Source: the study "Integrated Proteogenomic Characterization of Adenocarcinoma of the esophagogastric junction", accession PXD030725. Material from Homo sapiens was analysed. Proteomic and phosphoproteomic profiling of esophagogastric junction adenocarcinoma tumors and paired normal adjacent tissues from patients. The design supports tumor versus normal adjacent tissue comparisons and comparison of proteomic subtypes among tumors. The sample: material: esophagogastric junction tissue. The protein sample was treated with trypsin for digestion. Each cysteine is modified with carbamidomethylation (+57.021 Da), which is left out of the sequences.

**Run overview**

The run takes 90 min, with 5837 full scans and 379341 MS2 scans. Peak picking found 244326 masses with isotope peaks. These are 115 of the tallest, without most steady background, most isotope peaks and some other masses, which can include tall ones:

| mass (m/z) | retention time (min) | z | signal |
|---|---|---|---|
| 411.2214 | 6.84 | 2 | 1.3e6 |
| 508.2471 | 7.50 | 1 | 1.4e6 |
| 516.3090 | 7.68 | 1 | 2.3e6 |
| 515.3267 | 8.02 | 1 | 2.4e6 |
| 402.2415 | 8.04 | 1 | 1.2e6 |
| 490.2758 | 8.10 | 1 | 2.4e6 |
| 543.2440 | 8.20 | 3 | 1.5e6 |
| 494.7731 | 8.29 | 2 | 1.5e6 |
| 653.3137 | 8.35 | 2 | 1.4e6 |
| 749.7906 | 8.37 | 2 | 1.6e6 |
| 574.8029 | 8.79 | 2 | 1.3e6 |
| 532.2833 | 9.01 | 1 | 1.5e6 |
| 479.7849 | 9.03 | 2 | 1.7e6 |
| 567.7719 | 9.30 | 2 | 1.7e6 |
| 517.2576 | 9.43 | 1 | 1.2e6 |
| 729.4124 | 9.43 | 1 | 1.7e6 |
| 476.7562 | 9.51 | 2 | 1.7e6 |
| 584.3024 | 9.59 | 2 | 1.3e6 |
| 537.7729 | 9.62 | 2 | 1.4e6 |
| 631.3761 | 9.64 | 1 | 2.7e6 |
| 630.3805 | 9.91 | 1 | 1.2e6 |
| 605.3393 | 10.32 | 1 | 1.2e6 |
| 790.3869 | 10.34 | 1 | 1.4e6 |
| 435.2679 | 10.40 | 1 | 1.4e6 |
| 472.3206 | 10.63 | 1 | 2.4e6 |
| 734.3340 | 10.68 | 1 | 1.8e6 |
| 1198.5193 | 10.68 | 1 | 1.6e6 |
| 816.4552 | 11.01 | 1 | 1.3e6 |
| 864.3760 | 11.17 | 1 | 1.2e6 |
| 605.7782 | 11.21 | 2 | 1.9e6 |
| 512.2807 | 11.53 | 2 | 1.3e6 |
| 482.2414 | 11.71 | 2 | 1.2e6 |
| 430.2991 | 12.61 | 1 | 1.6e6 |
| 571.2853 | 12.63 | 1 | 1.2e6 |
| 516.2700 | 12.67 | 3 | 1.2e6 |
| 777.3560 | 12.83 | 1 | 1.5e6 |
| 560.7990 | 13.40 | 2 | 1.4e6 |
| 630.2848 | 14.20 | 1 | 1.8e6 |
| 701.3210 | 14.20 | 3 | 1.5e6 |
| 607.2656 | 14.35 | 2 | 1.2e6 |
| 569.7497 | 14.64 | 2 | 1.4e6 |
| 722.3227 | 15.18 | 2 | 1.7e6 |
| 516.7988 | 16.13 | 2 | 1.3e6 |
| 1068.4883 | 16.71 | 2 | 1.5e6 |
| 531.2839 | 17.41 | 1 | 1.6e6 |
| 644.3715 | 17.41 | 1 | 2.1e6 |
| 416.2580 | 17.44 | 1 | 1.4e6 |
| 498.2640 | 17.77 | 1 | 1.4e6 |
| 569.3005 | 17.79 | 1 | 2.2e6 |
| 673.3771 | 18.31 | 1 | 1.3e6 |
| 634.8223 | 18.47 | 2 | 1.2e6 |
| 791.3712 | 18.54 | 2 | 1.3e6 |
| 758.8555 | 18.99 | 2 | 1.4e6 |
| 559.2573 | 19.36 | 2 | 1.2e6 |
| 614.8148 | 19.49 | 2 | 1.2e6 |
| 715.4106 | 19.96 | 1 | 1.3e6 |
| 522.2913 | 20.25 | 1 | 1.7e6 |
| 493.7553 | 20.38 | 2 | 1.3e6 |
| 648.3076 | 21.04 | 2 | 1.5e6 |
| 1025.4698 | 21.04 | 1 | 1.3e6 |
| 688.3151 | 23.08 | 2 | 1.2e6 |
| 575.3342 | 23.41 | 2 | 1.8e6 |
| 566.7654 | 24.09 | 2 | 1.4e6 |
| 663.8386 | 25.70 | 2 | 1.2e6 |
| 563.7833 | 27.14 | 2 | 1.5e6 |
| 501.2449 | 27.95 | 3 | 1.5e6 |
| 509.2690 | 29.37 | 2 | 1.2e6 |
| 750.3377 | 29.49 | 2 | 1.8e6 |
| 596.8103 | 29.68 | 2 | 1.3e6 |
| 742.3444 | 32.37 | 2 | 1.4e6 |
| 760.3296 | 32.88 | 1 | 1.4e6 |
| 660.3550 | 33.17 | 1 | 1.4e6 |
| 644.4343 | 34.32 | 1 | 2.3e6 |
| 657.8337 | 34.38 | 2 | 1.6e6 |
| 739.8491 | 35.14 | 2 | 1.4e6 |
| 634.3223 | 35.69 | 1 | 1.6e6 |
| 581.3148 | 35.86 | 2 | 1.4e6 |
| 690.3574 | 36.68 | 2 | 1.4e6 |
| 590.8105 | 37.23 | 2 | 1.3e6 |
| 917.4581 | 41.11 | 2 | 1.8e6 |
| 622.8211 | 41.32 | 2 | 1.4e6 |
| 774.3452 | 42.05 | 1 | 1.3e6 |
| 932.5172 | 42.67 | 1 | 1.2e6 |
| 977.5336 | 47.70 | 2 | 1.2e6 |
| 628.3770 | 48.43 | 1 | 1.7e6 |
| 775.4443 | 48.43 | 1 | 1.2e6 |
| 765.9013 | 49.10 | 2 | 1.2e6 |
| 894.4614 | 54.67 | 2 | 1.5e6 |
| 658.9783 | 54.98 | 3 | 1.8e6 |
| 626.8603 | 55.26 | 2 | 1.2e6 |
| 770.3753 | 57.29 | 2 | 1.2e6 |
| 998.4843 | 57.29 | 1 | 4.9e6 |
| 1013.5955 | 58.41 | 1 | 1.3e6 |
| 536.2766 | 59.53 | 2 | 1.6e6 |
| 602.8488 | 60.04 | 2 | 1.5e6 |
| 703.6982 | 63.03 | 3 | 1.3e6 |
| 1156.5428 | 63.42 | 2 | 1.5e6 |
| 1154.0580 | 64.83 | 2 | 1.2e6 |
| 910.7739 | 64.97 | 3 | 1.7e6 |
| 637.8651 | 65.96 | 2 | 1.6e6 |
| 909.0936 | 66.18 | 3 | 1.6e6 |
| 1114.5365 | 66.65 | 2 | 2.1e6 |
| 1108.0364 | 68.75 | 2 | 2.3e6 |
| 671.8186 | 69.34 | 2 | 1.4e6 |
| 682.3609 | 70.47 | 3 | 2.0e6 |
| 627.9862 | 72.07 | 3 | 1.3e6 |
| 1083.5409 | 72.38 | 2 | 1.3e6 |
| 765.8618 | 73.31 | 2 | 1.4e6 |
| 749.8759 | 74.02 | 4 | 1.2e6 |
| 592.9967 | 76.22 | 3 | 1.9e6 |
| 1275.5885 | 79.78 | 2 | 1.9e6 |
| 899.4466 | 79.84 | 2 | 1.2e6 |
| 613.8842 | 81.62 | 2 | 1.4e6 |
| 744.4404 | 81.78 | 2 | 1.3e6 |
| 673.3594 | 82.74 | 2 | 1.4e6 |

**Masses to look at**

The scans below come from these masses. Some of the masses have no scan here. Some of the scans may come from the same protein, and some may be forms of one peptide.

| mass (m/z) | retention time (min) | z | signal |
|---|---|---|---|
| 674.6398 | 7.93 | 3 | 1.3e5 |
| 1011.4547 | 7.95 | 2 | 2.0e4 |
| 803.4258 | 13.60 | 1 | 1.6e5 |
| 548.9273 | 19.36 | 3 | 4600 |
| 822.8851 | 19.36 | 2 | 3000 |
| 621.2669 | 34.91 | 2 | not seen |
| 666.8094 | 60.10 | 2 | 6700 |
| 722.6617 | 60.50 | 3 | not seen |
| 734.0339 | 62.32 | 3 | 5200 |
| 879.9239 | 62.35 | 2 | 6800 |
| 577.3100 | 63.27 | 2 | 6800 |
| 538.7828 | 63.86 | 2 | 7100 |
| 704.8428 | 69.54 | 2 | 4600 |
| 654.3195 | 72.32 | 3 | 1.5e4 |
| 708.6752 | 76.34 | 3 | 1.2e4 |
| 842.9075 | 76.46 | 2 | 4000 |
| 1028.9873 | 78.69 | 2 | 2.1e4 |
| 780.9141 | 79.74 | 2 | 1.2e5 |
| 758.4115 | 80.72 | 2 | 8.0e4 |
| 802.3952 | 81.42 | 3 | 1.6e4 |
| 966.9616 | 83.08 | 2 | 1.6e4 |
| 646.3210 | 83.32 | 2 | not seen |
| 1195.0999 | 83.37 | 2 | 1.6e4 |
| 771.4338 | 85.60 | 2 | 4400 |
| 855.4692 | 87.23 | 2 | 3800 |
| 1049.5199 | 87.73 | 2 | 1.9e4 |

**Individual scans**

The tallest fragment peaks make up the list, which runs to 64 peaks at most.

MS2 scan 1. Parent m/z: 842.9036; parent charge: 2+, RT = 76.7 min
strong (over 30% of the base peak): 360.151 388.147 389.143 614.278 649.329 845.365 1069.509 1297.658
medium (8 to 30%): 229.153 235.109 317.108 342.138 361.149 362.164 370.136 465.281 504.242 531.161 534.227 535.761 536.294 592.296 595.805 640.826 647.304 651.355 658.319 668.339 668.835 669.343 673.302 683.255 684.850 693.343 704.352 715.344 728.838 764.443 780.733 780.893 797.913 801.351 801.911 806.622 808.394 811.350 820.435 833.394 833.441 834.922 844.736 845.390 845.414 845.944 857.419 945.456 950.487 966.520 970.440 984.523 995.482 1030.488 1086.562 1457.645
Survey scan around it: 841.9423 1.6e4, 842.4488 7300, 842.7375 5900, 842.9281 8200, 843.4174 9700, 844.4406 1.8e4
Likeliest peptide: GSDGAPDTGYLWHVPL, probable
Source protein: Endoplasmic reticulum aminopeptidase 1 (ERAP1, Q9NZ08)
Identified fragments: 229.153 is y2, 317.108 is b4, 360.151 is a5, 370.136 is b5-H2O, 388.147 is b5, 465.281 is y4, 536.294 is LWHV internal, 647.304 is PDTGYL internal, 649.329 is y11(2+), 651.355 is y5, 683.255 is b8-H2O, 684.850 is y12(2+), 704.352 is y13-H2O(2+), 728.838 is b14(2+), 764.443 is y6, 984.523 is y8, 1297.658 is y11

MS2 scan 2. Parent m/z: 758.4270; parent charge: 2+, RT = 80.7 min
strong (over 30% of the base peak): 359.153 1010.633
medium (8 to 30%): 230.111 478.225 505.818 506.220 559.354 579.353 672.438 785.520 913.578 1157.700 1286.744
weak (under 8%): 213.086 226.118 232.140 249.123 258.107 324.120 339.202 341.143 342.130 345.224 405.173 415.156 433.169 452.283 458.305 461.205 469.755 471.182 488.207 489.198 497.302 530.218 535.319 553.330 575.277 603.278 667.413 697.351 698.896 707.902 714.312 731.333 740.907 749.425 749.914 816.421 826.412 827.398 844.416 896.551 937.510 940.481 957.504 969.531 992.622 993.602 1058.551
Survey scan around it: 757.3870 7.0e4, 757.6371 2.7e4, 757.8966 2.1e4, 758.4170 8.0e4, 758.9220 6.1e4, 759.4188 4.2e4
Likeliest peptide: TQEFPQILTLIGR, confident
Source protein: Endoplasmic reticulum aminopeptidase 1 (ERAP1, Q9NZ08)
Identified fragments: 213.086 is b2-NH3, 226.118 is PQ internal, 230.111 is b2, 232.140 is y2, 258.107 is QE internal, 339.202 is PQI internal, 341.143 is b3-H2O, 342.130 is b3-NH3, 345.224 is y3, 359.153 is b3, 405.173 is QEF internal, 452.283 is PQIL internal, 458.305 is y4, 478.225 is a4, 488.207 is b4-H2O, 489.198 is b4-NH3, 497.302 is y9-NH3(2+), 505.818 is y9(2+), 506.220 is b4, 553.330 is PQILT internal, 559.354 is y5, 575.277 is a5, 579.353 is y10(2+), 603.278 is b5, 672.438 is y6, 698.896 is y12-H2O(2+), 707.902 is y12(2+), 714.312 is b6-NH3, 731.333 is b6, 749.425 is precursor-H2O(2+), 749.914 is precursor-NH3(2+), 785.520 is y7, 816.421 is a7, 826.412 is b7-H2O, 827.398 is b7-NH3, 844.416 is b7, 896.551 is y8-NH3, 913.578 is y8, 940.481 is b8-NH3, 957.504 is b8, 992.622 is y9-H2O, 993.602 is y9-NH3, 1010.633 is y9, 1058.551 is b9, 1157.700 is y10, 1286.744 is y11

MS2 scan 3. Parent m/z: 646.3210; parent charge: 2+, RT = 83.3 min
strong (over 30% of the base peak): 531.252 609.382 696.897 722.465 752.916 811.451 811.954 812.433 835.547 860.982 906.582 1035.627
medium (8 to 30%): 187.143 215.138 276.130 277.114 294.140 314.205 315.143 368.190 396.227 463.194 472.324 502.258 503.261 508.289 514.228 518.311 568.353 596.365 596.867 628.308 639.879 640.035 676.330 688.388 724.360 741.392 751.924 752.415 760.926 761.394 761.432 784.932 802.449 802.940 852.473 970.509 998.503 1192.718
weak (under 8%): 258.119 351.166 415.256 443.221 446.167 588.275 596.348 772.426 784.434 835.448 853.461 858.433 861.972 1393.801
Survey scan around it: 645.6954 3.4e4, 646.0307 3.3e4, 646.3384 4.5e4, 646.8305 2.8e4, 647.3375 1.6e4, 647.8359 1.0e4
Likeliest peptide: NPVGYPLAWQF, confident
Source protein: Endoplasmic reticulum aminopeptidase 1 (ERAP1, Q9NZ08)
Identified fragments: 277.114 is y2-NH3, 294.140 is y2, 351.166 is b4-NH3, 368.190 is b4, 463.194 is y3-NH3, 503.261 is a5, 514.228 is b5-NH3, 531.252 is b5, 628.308 is b6, 724.360 is b7-NH3, 741.392 is b7, 761.394 is y6, 784.434 is a8, 812.433 is b8, 970.509 is a9, 998.503 is b9

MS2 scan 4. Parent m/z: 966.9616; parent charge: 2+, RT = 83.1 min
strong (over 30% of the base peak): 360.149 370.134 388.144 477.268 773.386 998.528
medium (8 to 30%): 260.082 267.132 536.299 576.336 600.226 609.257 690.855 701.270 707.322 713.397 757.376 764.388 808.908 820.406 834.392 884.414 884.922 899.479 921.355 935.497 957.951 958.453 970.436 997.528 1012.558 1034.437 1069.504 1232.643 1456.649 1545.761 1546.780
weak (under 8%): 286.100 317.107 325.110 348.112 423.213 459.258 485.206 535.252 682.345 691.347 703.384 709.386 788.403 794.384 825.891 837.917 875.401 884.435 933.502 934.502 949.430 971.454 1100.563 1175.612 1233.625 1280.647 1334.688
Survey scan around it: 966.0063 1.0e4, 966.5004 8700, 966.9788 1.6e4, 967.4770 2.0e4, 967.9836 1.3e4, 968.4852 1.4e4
Against scan 1, this peptide measures about 248.12 Da heavier. Recurring here: scan 1's b4 and b5. Shifted by that mass: that scan's y2 to 477.268 (y4 here), y4 to 713.397 (y6 here), y5 to 899.479 (y7 here), y6 to 1012.558 (y8 here), y8 to 1232.643 (y10 here).
Likeliest peptide: GSDGAPDTGYLWHVPLTF, confident
Source protein: Endoplasmic reticulum aminopeptidase 1 (ERAP1, Q9NZ08)
Identified fragments: 260.082 is b3, 267.132 is y2, 317.107 is b4, 360.149 is a5, 370.134 is b5-H2O, 388.144 is b5, 423.213 is WHV internal, 459.258 is y4-H2O, 477.268 is y4, 576.336 is y5, 600.226 is b7, 701.270 is b8, 713.397 is y6, 764.388 is y13-H2O(2+), 773.386 is y13(2+), 808.908 is y14(2+), 875.401 is b17-H2O(2+), 884.414 is b17(2+), 884.922 is b17(2+) isotope, 899.479 is y7, 921.355 is b10, 957.951 is precursor-H2O(2+), 958.453 is precursor-NH3(2+), 1012.558 is y8, 1034.437 is b11, 1175.612 is y9, 1232.643 is y10, 1456.649 is b14, 1545.761 is y13

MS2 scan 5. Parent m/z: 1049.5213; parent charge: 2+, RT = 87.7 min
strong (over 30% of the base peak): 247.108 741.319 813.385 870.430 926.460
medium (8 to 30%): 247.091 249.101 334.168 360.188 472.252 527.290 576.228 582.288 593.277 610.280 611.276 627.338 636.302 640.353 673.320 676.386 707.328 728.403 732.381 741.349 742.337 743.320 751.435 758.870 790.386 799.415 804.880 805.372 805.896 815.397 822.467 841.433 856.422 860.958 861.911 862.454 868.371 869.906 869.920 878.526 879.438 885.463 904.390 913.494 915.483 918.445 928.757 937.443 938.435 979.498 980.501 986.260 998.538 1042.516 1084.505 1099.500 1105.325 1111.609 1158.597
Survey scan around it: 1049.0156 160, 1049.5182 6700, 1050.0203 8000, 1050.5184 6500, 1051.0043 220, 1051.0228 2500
Likeliest peptide: HETEIMPVFQGLNELIPM, probable
Source protein: Endoplasmic reticulum aminopeptidase 1 (ERAP1, Q9NZ08)
Identified fragments: 247.108 is y2, 249.101 is b2-H2O, 360.188 is y3, 472.252 is PVFQ internal, 582.288 is a5, 610.280 is b5, 741.319 is b6, 804.880 is b14-NH3(2+), 813.385 is b14(2+), 869.920 is b15(2+), 926.460 is b16(2+), 937.443 is b8, 1084.505 is b9

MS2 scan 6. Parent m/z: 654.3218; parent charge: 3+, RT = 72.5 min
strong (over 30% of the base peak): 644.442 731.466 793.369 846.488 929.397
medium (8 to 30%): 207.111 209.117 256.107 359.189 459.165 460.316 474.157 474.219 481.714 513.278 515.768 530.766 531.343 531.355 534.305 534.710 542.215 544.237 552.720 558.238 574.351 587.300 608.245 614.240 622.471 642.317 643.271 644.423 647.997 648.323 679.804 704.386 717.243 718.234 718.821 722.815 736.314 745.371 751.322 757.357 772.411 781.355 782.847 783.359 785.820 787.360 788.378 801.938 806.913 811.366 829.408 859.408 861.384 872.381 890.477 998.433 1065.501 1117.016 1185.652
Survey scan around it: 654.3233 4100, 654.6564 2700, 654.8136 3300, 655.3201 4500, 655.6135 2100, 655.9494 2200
Likeliest peptide: IVHYEDDGWDSLTGLLK, confident
Source protein: Endoplasmic reticulum aminopeptidase 1 (ERAP1, Q9NZ08)
Identified fragments: 513.278 is b4, 531.355 is y5, 558.238 is b9(2+), 642.317 is b5, 644.442 is y6, 648.323 is precursor-H2O(3+), 731.466 is y7, 757.357 is b6, 846.488 is y8, 872.381 is b7, 929.397 is b8

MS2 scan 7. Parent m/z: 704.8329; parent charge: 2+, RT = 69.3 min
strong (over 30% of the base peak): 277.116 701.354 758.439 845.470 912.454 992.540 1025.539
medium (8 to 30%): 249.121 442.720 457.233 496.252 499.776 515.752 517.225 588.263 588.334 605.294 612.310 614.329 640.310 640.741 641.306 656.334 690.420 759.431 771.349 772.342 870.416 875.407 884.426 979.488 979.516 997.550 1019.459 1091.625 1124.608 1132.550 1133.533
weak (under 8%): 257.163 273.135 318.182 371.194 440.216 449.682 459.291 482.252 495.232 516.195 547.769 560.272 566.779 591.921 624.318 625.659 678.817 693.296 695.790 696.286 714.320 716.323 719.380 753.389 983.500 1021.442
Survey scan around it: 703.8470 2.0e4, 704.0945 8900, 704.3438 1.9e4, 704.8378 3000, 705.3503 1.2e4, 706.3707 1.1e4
Likeliest peptide: FELGSSSIAHMVM, confident
Source protein: Endoplasmic reticulum aminopeptidase 1 (ERAP1, Q9NZ08)
Identified fragments: 249.121 is a2, 277.116 is b2, 517.225 is y4, 566.779 is y11(2+), 588.263 is y5, 701.354 is y6, 875.407 is y8, 1019.459 is y10, 1132.550 is y11

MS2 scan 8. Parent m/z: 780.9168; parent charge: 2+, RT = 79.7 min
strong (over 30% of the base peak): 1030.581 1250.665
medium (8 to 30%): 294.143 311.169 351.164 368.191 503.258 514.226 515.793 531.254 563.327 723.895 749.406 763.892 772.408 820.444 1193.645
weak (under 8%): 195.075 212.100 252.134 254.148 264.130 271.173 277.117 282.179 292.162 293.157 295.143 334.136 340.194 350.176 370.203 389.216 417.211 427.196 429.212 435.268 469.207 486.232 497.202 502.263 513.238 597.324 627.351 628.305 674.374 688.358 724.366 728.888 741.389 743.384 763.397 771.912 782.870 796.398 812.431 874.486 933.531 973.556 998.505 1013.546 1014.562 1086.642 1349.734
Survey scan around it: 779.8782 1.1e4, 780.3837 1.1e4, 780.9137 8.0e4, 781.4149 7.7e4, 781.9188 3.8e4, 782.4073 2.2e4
Relative to scan 3, the neutral mass is about 269.19 Da heavier. The peaks in common include that scan's b4, b5, b6, b7, b8 and b9. Shifted by that mass: that scan's y2 to 563.327 (y4 here), y6 to 1030.581 (y8 here).
Likeliest peptide: NPVGYPLAWQFLR, confident
Source protein: Endoplasmic reticulum aminopeptidase 1 (ERAP1, Q9NZ08)
Identified fragments: 195.075 is b2-NH3, 212.100 is b2, 254.148 is PVG internal, 271.173 is y2-NH3, 282.179 is PLA internal, 293.157 is b3-H2O, 294.143 is b3-NH3, 311.169 is b3, 340.194 is a4, 350.176 is b4-H2O, 351.164 is b4-NH3, 368.191 is b4, 389.216 is QFL internal, 417.211 is PVGY internal, 435.268 is y3, 503.258 is a5, 513.238 is b5-H2O, 514.226 is b5-NH3, 515.793 is y8(2+), 531.254 is b5, 563.327 is y4, 597.324 is y9(2+), 627.351 is PVGYPL internal, 628.305 is b6, 723.895 is y12(2+), 724.366 is b7-NH3, 741.389 is b7, 743.384 is PLAWQF internal, 749.406 is y5, 771.912 is precursor-H2O(2+), 772.408 is precursor-NH3(2+), 812.431 is b8, 820.444 is y6, 933.531 is y7, 998.505 is b9, 1013.546 is y8-NH3, 1030.581 is y8, 1193.645 is y9, 1250.665 is y10, 1349.734 is y11

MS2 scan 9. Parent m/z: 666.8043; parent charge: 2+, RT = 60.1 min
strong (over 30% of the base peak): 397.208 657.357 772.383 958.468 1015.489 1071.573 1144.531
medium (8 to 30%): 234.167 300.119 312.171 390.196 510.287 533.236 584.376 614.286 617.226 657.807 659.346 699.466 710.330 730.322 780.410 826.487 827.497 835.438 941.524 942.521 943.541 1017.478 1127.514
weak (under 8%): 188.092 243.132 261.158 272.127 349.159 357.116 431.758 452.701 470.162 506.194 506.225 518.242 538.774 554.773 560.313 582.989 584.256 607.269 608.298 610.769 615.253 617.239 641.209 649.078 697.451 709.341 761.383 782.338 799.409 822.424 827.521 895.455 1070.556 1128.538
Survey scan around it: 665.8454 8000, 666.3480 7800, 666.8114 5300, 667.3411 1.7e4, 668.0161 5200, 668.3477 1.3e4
Likeliest peptide: STEGWDFLYSK, confident
Source protein: Endoplasmic reticulum aminopeptidase 1 (ERAP1, Q9NZ08)
Identified fragments: 261.158 is FL internal, 300.119 is b3-H2O, 397.208 is y3, 510.287 is y4, 614.286 is y10-H2O(2+), 657.357 is y5, 657.807 is precursor-H2O(2+), 772.383 is y6, 958.468 is y7, 1015.489 is y8, 1127.514 is y9-NH3, 1144.531 is y9

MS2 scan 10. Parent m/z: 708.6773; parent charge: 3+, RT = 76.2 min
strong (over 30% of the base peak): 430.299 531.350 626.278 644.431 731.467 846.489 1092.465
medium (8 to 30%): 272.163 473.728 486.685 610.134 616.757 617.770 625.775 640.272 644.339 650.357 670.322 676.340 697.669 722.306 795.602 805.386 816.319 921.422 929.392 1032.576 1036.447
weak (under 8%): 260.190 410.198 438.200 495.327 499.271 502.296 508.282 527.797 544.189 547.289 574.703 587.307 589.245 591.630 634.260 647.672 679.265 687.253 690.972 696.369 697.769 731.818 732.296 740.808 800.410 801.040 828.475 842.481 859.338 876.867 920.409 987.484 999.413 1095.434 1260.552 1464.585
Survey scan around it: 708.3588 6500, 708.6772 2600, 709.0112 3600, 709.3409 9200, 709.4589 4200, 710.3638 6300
Against scan 6, the neutral mass is about 163.07 Da heavier. The peaks in common include that scan's y5, y6, y7 and y8. Moved by the same mass: that scan's b4 to 676.340 (b5 here), b5 to 805.386 (b6 here), b6 to 920.409 (b7 here), b8 to 1092.465 (b9 here).
Likeliest peptide: YIVHYEDDGWDSLTGLLK, confident
Source protein: Endoplasmic reticulum aminopeptidase 1 (ERAP1, Q9NZ08)
Identified fragments: 430.299 is y4, 508.282 is y9-NH3(2+), 531.350 is y5, 644.431 is y6, 676.340 is b5, 731.467 is y7, 740.808 is b12(2+), 805.386 is b6, 828.475 is y8-H2O, 846.489 is y8, 920.409 is b7, 1032.576 is y9, 1092.465 is b9, 1260.552 is b10-H2O

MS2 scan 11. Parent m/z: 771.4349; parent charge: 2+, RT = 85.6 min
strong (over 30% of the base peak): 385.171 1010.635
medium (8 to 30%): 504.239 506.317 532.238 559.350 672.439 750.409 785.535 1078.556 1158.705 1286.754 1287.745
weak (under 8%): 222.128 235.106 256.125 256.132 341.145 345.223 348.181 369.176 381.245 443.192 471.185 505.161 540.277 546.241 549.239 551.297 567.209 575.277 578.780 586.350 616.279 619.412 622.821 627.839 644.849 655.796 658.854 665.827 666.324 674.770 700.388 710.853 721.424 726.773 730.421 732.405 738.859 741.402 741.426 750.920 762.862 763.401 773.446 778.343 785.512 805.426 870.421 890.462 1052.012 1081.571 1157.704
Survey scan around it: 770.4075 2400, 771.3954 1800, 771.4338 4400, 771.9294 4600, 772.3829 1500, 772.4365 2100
Relative to scan 2, the neutral mass is about 26.02 Da heavier. Shared peaks include scan 2's y3, y5, y6, y7, y9, y10 and y11. Moved by the same mass: scan 2's b2 to 256.132, b3 to 385.171, b4 to 532.238, b7 to 870.421.
Likeliest peptide: (+26.02)-TQEFPQILTLIGR, probable
Source protein: Endoplasmic reticulum aminopeptidase 1 (ERAP1, Q9NZ08)
Identified fragments: 256.132 is b2, 345.223 is y3, 385.171 is b3, 532.238 is b4, 559.350 is y5, 672.439 is y6, 785.535 is y7, 870.421 is b7, 1010.635 is y9, 1157.704 is y10, 1286.754 is y11

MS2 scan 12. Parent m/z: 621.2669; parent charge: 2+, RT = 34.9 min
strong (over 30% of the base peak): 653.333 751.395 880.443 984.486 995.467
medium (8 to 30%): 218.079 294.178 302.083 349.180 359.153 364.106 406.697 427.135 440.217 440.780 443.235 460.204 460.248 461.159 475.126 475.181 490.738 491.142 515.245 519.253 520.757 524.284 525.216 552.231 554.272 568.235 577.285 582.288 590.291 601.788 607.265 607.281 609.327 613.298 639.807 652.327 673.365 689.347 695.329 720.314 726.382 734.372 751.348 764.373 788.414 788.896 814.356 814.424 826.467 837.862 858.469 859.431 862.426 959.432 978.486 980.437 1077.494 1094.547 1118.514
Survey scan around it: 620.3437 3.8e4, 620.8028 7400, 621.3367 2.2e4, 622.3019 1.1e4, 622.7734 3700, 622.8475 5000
Likeliest peptide: DMN(+0.98)EVETQFK, confident
Source protein: Endoplasmic reticulum aminopeptidase 1 (ERAP1, Q9NZ08)
Identified fragments: 294.178 is y2, 359.153 is ETQ internal, 475.181 is MN(+0.98)EV internal, 491.142 is b4, 652.327 is y5, 734.372 is y6-NH3, 751.395 is y6, 862.426 is y7-H2O, 880.443 is y7, 995.467 is y8

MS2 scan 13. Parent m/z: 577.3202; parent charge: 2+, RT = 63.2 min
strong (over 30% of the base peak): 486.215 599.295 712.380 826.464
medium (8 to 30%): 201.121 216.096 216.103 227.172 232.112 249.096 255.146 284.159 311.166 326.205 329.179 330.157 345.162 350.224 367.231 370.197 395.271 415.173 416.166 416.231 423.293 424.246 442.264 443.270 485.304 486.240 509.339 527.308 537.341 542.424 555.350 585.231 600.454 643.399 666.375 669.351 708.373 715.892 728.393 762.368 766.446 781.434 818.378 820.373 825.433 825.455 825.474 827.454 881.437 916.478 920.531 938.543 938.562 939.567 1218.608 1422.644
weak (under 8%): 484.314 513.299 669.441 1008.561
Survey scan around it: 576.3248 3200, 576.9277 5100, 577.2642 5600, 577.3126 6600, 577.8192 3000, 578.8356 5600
Likeliest peptide: SQLLLLACVH, confident
Source protein: Endoplasmic reticulum aminopeptidase 1 (ERAP1, Q9NZ08)
Identified fragments: 216.096 is b2, 255.146 is y2, 311.166 is b3-H2O, 329.179 is b3, 415.173 is y3, 442.264 is b4, 486.215 is y4, 537.341 is b5-H2O, 555.350 is b5, 599.295 is y5, 712.380 is y6, 825.474 is y7, 938.543 is y8

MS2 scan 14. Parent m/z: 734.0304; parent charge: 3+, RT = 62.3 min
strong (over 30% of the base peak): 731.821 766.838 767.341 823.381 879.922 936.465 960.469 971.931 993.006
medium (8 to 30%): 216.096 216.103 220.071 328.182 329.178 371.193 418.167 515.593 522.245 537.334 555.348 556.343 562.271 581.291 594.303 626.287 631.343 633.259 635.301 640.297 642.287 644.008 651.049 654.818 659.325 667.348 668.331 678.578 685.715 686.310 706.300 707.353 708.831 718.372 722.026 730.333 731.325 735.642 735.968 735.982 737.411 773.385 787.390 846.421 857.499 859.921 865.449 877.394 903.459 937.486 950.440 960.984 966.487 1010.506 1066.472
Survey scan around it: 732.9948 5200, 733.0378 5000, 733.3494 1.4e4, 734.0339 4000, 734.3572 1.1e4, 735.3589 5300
Relative to scan 13, the neutral mass is about 1046.44 Da heavier. Shared peaks include that scan's b2, b3 and b5.
Likeliest peptide: SQLLLLACVHN(+0.98)YQPCVQR, probable
Source protein: Endoplasmic reticulum aminopeptidase 1 (ERAP1, Q9NZ08)
Identified fragments: 216.096 is b2, 329.178 is b3, 537.334 is b5-H2O, 555.348 is b5, 562.271 is y4, 659.325 is y5, 707.353 is b12(2+), 731.325 is y11(2+), 766.838 is y12(2+), 767.341 is y12(2+) isotope, 787.390 is y6, 823.381 is y13(2+), 879.922 is y14(2+), 936.465 is y15(2+), 950.440 is y7, 993.006 is y16(2+)

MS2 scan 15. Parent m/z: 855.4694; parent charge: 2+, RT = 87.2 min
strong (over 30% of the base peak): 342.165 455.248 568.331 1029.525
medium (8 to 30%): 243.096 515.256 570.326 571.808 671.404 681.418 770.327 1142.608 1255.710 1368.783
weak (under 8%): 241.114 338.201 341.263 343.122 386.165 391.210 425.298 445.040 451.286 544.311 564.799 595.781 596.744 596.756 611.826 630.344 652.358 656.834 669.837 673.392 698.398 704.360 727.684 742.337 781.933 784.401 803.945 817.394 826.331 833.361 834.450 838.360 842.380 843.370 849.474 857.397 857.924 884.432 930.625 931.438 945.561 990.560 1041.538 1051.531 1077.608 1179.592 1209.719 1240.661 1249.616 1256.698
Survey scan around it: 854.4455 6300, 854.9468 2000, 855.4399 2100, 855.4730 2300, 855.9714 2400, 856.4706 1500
Likeliest peptide: (+26.02)-TDVLILPEEVEWIK, possible
Source protein: Endoplasmic reticulum aminopeptidase 1 (ERAP1, Q9NZ08), if the peptide is right
Identified fragments: 243.096 is b2, 342.165 is b3, 455.248 is b4, 515.256 is y8(2+), 568.331 is b5, 571.808 is y9(2+), 681.418 is b6, 1029.525 is y8, 1142.608 is y9, 1255.710 is y10, 1368.783 is y11

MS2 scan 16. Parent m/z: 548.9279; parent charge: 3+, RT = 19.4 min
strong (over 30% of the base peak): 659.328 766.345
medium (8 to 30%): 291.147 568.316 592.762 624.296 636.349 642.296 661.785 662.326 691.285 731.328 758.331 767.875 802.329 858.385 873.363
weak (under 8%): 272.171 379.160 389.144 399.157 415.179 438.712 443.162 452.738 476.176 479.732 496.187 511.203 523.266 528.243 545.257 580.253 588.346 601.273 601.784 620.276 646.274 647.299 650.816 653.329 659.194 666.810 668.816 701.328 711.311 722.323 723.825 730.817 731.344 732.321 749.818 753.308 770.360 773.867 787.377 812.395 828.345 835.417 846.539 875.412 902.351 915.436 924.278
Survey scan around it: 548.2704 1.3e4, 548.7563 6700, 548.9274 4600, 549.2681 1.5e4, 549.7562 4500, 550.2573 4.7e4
Likeliest peptide: LACVHNYQPCVQR, confident
Source protein: Endoplasmic reticulum aminopeptidase 1 (ERAP1, Q9NZ08)
Identified fragments: 291.147 is b5(2+), 511.203 is CVHN internal, 545.257 is y4-NH3, 592.762 is y9-NH3(2+), 601.273 is y9(2+), 642.296 is y5-NH3, 650.816 is y10(2+), 659.328 is y5, 722.323 is y11-NH3(2+), 730.817 is y11(2+), 766.345 is y12(2+), 770.360 is y6-NH3, 787.377 is y6, 858.385 is b7

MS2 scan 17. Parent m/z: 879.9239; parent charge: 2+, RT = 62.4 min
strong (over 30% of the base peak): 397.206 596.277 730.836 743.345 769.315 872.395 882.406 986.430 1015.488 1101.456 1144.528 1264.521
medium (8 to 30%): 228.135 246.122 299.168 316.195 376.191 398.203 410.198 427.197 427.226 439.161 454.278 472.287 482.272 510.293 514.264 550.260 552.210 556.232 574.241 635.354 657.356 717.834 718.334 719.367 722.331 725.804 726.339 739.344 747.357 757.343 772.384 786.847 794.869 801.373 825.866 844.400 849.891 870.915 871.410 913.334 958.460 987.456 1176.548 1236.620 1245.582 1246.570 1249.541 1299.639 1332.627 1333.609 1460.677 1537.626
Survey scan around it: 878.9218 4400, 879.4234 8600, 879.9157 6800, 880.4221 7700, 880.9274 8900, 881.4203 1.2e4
Against scan 9, this peptide measures about 426.24 Da heavier. Recurring here: that scan's y3, y4, y5, y6, y7, y8 and y9.
Likeliest peptide: AVGAQSTEGWDFLYSK, confident
Source protein: Endoplasmic reticulum aminopeptidase 1 (ERAP1, Q9NZ08)
Identified fragments: 228.135 is b3, 299.168 is b4, 397.206 is y3, 410.198 is b5-NH3, 427.226 is b5, 510.293 is y4, 514.264 is b6, 657.356 is y5, 722.331 is y12-NH3(2+), 726.339 is b8-H2O, 730.836 is y12(2+), 757.343 is y13-H2O(2+), 772.384 is y6, 794.869 is y14(2+), 801.373 is b9, 844.400 is y15(2+), 870.915 is precursor-H2O(2+), 871.410 is precursor-NH3(2+), 958.460 is y7, 987.456 is b10, 1015.488 is y8, 1144.528 is y9, 1245.582 is y10, 1249.541 is b12, 1332.627 is y11, 1460.677 is y12

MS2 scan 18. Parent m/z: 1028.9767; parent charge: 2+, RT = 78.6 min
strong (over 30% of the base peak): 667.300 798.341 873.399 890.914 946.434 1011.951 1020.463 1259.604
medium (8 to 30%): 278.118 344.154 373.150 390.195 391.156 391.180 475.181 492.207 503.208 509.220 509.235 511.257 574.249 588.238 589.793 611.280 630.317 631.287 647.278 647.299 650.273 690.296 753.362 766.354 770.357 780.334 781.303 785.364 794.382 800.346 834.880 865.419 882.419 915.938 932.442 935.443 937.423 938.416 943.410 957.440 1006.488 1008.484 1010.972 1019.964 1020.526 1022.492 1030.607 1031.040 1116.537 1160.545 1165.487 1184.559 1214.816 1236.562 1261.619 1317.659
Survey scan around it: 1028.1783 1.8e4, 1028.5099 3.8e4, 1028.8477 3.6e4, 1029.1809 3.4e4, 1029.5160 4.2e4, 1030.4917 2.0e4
Likeliest peptide: FELGSSSIAHMVMGTTNQF, confident
Source protein: Endoplasmic reticulum aminopeptidase 1 (ERAP1, Q9NZ08)
Identified fragments: 344.154 is TNQ internal, 390.195 is b3, 391.156 is y3-NH3, 492.207 is y4-NH3, 509.235 is y4, 574.249 is y10-H2O(2+), 630.317 is b12(2+), 650.273 is y6-NH3, 667.300 is y6, 690.296 is b7-H2O, 753.362 is y14-H2O(2+), 780.334 is y7-H2O, 781.303 is y7-NH3, 798.341 is y7, 873.399 is b17-H2O(2+), 882.419 is b17(2+), 890.914 is y17(2+), 937.423 is b18-H2O(2+), 946.434 is b18(2+), 1019.964 is precursor-H2O(2+), 1020.463 is precursor-NH3(2+), 1160.545 is b11, 1236.562 is y11, 1259.604 is b12

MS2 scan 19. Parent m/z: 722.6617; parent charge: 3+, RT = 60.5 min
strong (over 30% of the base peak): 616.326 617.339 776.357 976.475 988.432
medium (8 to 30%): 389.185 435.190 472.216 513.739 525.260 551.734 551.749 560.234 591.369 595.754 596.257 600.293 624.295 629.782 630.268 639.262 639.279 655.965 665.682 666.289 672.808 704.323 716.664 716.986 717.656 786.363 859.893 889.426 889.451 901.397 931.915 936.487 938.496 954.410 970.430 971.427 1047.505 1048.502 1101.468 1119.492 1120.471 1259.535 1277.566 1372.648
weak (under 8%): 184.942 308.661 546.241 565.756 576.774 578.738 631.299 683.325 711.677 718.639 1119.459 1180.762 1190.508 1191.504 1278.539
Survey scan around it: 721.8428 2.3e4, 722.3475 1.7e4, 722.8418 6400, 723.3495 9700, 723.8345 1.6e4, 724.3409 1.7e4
Likeliest peptide: KNEDLWDSMASICPTDGVK, confident
Source protein: Endoplasmic reticulum aminopeptidase 1 (ERAP1, Q9NZ08)
Identified fragments: 308.661 is y6(2+), 551.734 is b9-NH3(2+), 560.234 is b9(2+), 595.754 is b10(2+), 596.257 is b10(2+) isotope, 600.293 is b5, 616.326 is y6, 624.295 is y12-H2O(2+), 630.268 is b11-H2O(2+), 639.279 is b11(2+), 716.664 is precursor-H2O(3+), 716.986 is precursor-NH3(3+), 776.357 is y7, 786.363 is b6, 889.451 is y8, 901.397 is b7, 970.430 is b8-H2O, 971.427 is b8-NH3, 976.475 is y9, 988.432 is b8, 1047.505 is y10, 1101.468 is b9-H2O, 1119.492 is b9, 1190.508 is b10, 1191.504 is b10 isotope, 1259.535 is b11-H2O, 1277.566 is b11

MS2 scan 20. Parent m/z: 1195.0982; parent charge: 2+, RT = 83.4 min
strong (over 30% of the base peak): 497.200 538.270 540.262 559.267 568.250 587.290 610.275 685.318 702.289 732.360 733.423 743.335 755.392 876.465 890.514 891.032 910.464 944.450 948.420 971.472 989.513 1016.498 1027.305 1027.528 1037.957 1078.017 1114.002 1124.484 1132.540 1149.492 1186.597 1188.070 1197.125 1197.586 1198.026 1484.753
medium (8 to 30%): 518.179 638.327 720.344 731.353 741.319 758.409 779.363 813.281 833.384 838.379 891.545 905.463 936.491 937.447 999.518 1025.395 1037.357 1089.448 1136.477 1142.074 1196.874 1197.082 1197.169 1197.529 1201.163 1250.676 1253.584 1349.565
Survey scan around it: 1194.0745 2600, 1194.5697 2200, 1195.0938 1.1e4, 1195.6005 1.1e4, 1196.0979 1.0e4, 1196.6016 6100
Against scan 5, this peptide measures about 291.15 Da heavier. Recurring here: that scan's b6 and b8. Moved by the same mass: scan 5's y2 to 538.270 (y4 here).
Likeliest peptide: HETEIMPVFQGLNELIPMYK, probable
Source protein: Endoplasmic reticulum aminopeptidase 1 (ERAP1, Q9NZ08)
Identified fragments: 497.200 is b4, 538.270 is y4, 741.319 is b6, 838.379 is b7, 937.447 is b8, 989.513 is y8-H2O, 1186.597 is precursor-NH3(2+)

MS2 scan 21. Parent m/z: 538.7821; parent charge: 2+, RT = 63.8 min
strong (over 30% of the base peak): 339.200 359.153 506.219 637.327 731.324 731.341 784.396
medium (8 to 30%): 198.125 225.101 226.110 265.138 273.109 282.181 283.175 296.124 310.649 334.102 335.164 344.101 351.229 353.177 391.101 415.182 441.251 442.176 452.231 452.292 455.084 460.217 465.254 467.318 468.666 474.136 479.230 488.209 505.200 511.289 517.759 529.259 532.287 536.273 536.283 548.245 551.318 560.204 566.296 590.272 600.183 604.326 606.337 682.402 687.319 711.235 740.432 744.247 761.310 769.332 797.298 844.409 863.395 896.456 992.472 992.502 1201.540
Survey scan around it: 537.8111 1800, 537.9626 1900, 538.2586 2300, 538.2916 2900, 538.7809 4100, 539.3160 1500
Against scan 2, this peptide measures about 439.29 Da lighter. Recurring here: scan 2's b3, b4, b6 and b7.
Likeliest peptide: TQEFPQILT, probable
Source protein: Endoplasmic reticulum aminopeptidase 1 (ERAP1, Q9NZ08)
Identified fragments: 359.153 is b3, 488.209 is b4-H2O, 506.219 is b4, 731.341 is b6, 844.409 is b7

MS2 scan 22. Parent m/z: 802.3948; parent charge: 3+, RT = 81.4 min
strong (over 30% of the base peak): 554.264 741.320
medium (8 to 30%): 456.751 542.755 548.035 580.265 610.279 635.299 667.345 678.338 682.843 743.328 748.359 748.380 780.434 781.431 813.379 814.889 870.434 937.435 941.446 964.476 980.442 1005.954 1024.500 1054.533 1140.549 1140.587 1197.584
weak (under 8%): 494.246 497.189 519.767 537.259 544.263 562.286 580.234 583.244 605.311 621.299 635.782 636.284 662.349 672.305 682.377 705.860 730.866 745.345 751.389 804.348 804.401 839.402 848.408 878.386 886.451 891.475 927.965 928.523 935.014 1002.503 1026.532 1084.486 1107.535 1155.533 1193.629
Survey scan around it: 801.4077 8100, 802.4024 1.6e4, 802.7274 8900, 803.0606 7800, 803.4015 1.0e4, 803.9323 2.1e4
Compared with scan 20, the neutral mass is about 15.98 Da heavier. Shared peaks include scan 20's b4, b6 and b8. Shifted by that mass: scan 20's y4 to 554.264.
Likeliest peptide: HETEIMPVFQGLNELIPM(+15.99)YK, confident
Source protein: Endoplasmic reticulum aminopeptidase 1 (ERAP1, Q9NZ08)
Identified fragments: 497.189 is b4, 542.755 is b9(2+), 554.264 is y4, 610.279 is b5, 635.299 is b11(2+), 667.345 is y5, 682.843 is b12-H2O(2+), 741.320 is b6, 780.434 is y6, 813.379 is b14(2+), 891.475 is y7-H2O, 937.435 is b8, 1193.629 is y10

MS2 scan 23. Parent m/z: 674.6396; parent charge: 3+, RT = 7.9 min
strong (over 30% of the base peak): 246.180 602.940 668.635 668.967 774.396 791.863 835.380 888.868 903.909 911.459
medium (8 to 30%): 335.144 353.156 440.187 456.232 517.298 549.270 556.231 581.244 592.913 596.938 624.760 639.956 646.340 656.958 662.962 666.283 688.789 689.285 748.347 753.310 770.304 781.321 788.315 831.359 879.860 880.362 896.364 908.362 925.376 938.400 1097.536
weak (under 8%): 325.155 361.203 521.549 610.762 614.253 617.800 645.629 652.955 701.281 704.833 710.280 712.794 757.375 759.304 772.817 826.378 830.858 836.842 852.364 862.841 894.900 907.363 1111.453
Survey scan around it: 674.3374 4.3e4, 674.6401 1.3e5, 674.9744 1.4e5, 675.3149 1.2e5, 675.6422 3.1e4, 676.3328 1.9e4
Likeliest peptide: SQHSSSSSHWHQEGVDVK, confident
Source protein: Endoplasmic reticulum aminopeptidase 1 (ERAP1, Q9NZ08)
Identified fragments: 246.180 is y2, 335.144 is b3-H2O, 353.156 is b3, 440.187 is b4, 456.232 is y8(2+), 517.298 is y5, 549.270 is y9(2+), 556.231 is b10(2+), 581.244 is WHQE internal, 602.940 is y16(3+), 614.253 is b6, 617.800 is y10(2+), 624.760 is b11(2+), 645.629 is y17(3+), 646.340 is y6, 668.635 is precursor-H2O(3+), 668.967 is precursor-NH3(3+), 688.789 is b12(2+), 689.285 is b12(2+) isotope, 701.281 is b7, 704.833 is y12(2+), 748.347 is y13(2+), 753.310 is b13(2+), 757.375 is y7-NH3, 770.304 is b8-H2O, 772.817 is b14-H2O(2+), 774.396 is y7, 788.315 is b8, 791.863 is y14(2+), 826.378 is y15-H2O(2+), 831.359 is b15(2+), 835.380 is y15(2+), 879.860 is b16-H2O(2+), 880.362 is b16-NH3(2+), 888.868 is b16(2+), 894.900 is y16-H2O(2+), 903.909 is y16(2+), 907.363 is b9-H2O, 911.459 is y8, 925.376 is b9, 938.400 is b17(2+), 1097.536 is y9, 1111.453 is b10

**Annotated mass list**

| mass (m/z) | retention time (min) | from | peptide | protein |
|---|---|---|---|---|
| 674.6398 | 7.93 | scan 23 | SQHSSSSSHWHQEGVDVK | ERAP1 |
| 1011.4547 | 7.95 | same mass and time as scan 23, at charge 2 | SQHSSSSSHWHQEGVDVK | ERAP1 |
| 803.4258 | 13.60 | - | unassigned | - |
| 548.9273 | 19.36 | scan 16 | LACVHNYQPCVQR | ERAP1 |
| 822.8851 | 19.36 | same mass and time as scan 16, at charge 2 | LACVHNYQPCVQR | ERAP1 |
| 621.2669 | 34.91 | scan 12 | DMN(+0.98)EVETQFK | ERAP1 |
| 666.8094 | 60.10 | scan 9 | STEGWDFLYSK | ERAP1 |
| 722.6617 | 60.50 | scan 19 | KNEDLWDSMASICPTDGVK | ERAP1 |
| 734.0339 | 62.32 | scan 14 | SQLLLLACVHN(+0.98)YQPCVQR | ERAP1 |
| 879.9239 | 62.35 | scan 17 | AVGAQSTEGWDFLYSK | ERAP1 |
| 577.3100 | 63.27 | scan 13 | SQLLLLACVH | ERAP1 |
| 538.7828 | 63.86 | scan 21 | TQEFPQILT | ERAP1 |
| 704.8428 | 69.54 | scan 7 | FELGSSSIAHMVM | ERAP1 |
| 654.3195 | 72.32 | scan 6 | IVHYEDDGWDSLTGLLK | ERAP1 |
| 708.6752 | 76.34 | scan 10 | YIVHYEDDGWDSLTGLLK | ERAP1 |
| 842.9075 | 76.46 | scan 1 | GSDGAPDTGYLWHVPL | ERAP1 |
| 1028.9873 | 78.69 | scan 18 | FELGSSSIAHMVMGTTNQF | ERAP1 |
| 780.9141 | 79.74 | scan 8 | NPVGYPLAWQFLR | ERAP1 |
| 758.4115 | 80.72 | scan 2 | TQEFPQILTLIGR | ERAP1 |
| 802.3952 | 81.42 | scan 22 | HETEIMPVFQGLNELIPM(+15.99)YK | ERAP1 |
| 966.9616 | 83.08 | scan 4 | GSDGAPDTGYLWHVPLTF | ERAP1 |
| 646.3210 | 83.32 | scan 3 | NPVGYPLAWQF | ERAP1 |
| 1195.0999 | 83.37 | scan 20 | HETEIMPVFQGLNELIPMYK | ERAP1 |
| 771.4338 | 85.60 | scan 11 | (+26.02)-TQEFPQILTLIGR | ERAP1 |
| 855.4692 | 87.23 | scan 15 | (+26.02)-TDVLILPEEVEWIK (only a guess) | ERAP1, if the peptide is right |
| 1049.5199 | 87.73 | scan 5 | HETEIMPVFQGLNELIPM | ERAP1 |

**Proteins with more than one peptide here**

- Scans 1, 2, 3, 4, 5, 6, 7, 8, 9, 10, 11, 12, 13, 14, 16, 17, 18, 19, 20, 21, 22 and 23: 20 peptides of Endoplasmic reticulum aminopeptidase 1 (ERAP1, Q9NZ08). These scans cover residues 474-492, 501-518, 552-569, 608-625, 666-685, 691-700, 729-746, 773-788, 829-854 and 864-882 of its 941 residues. Scan 15 may belong here too.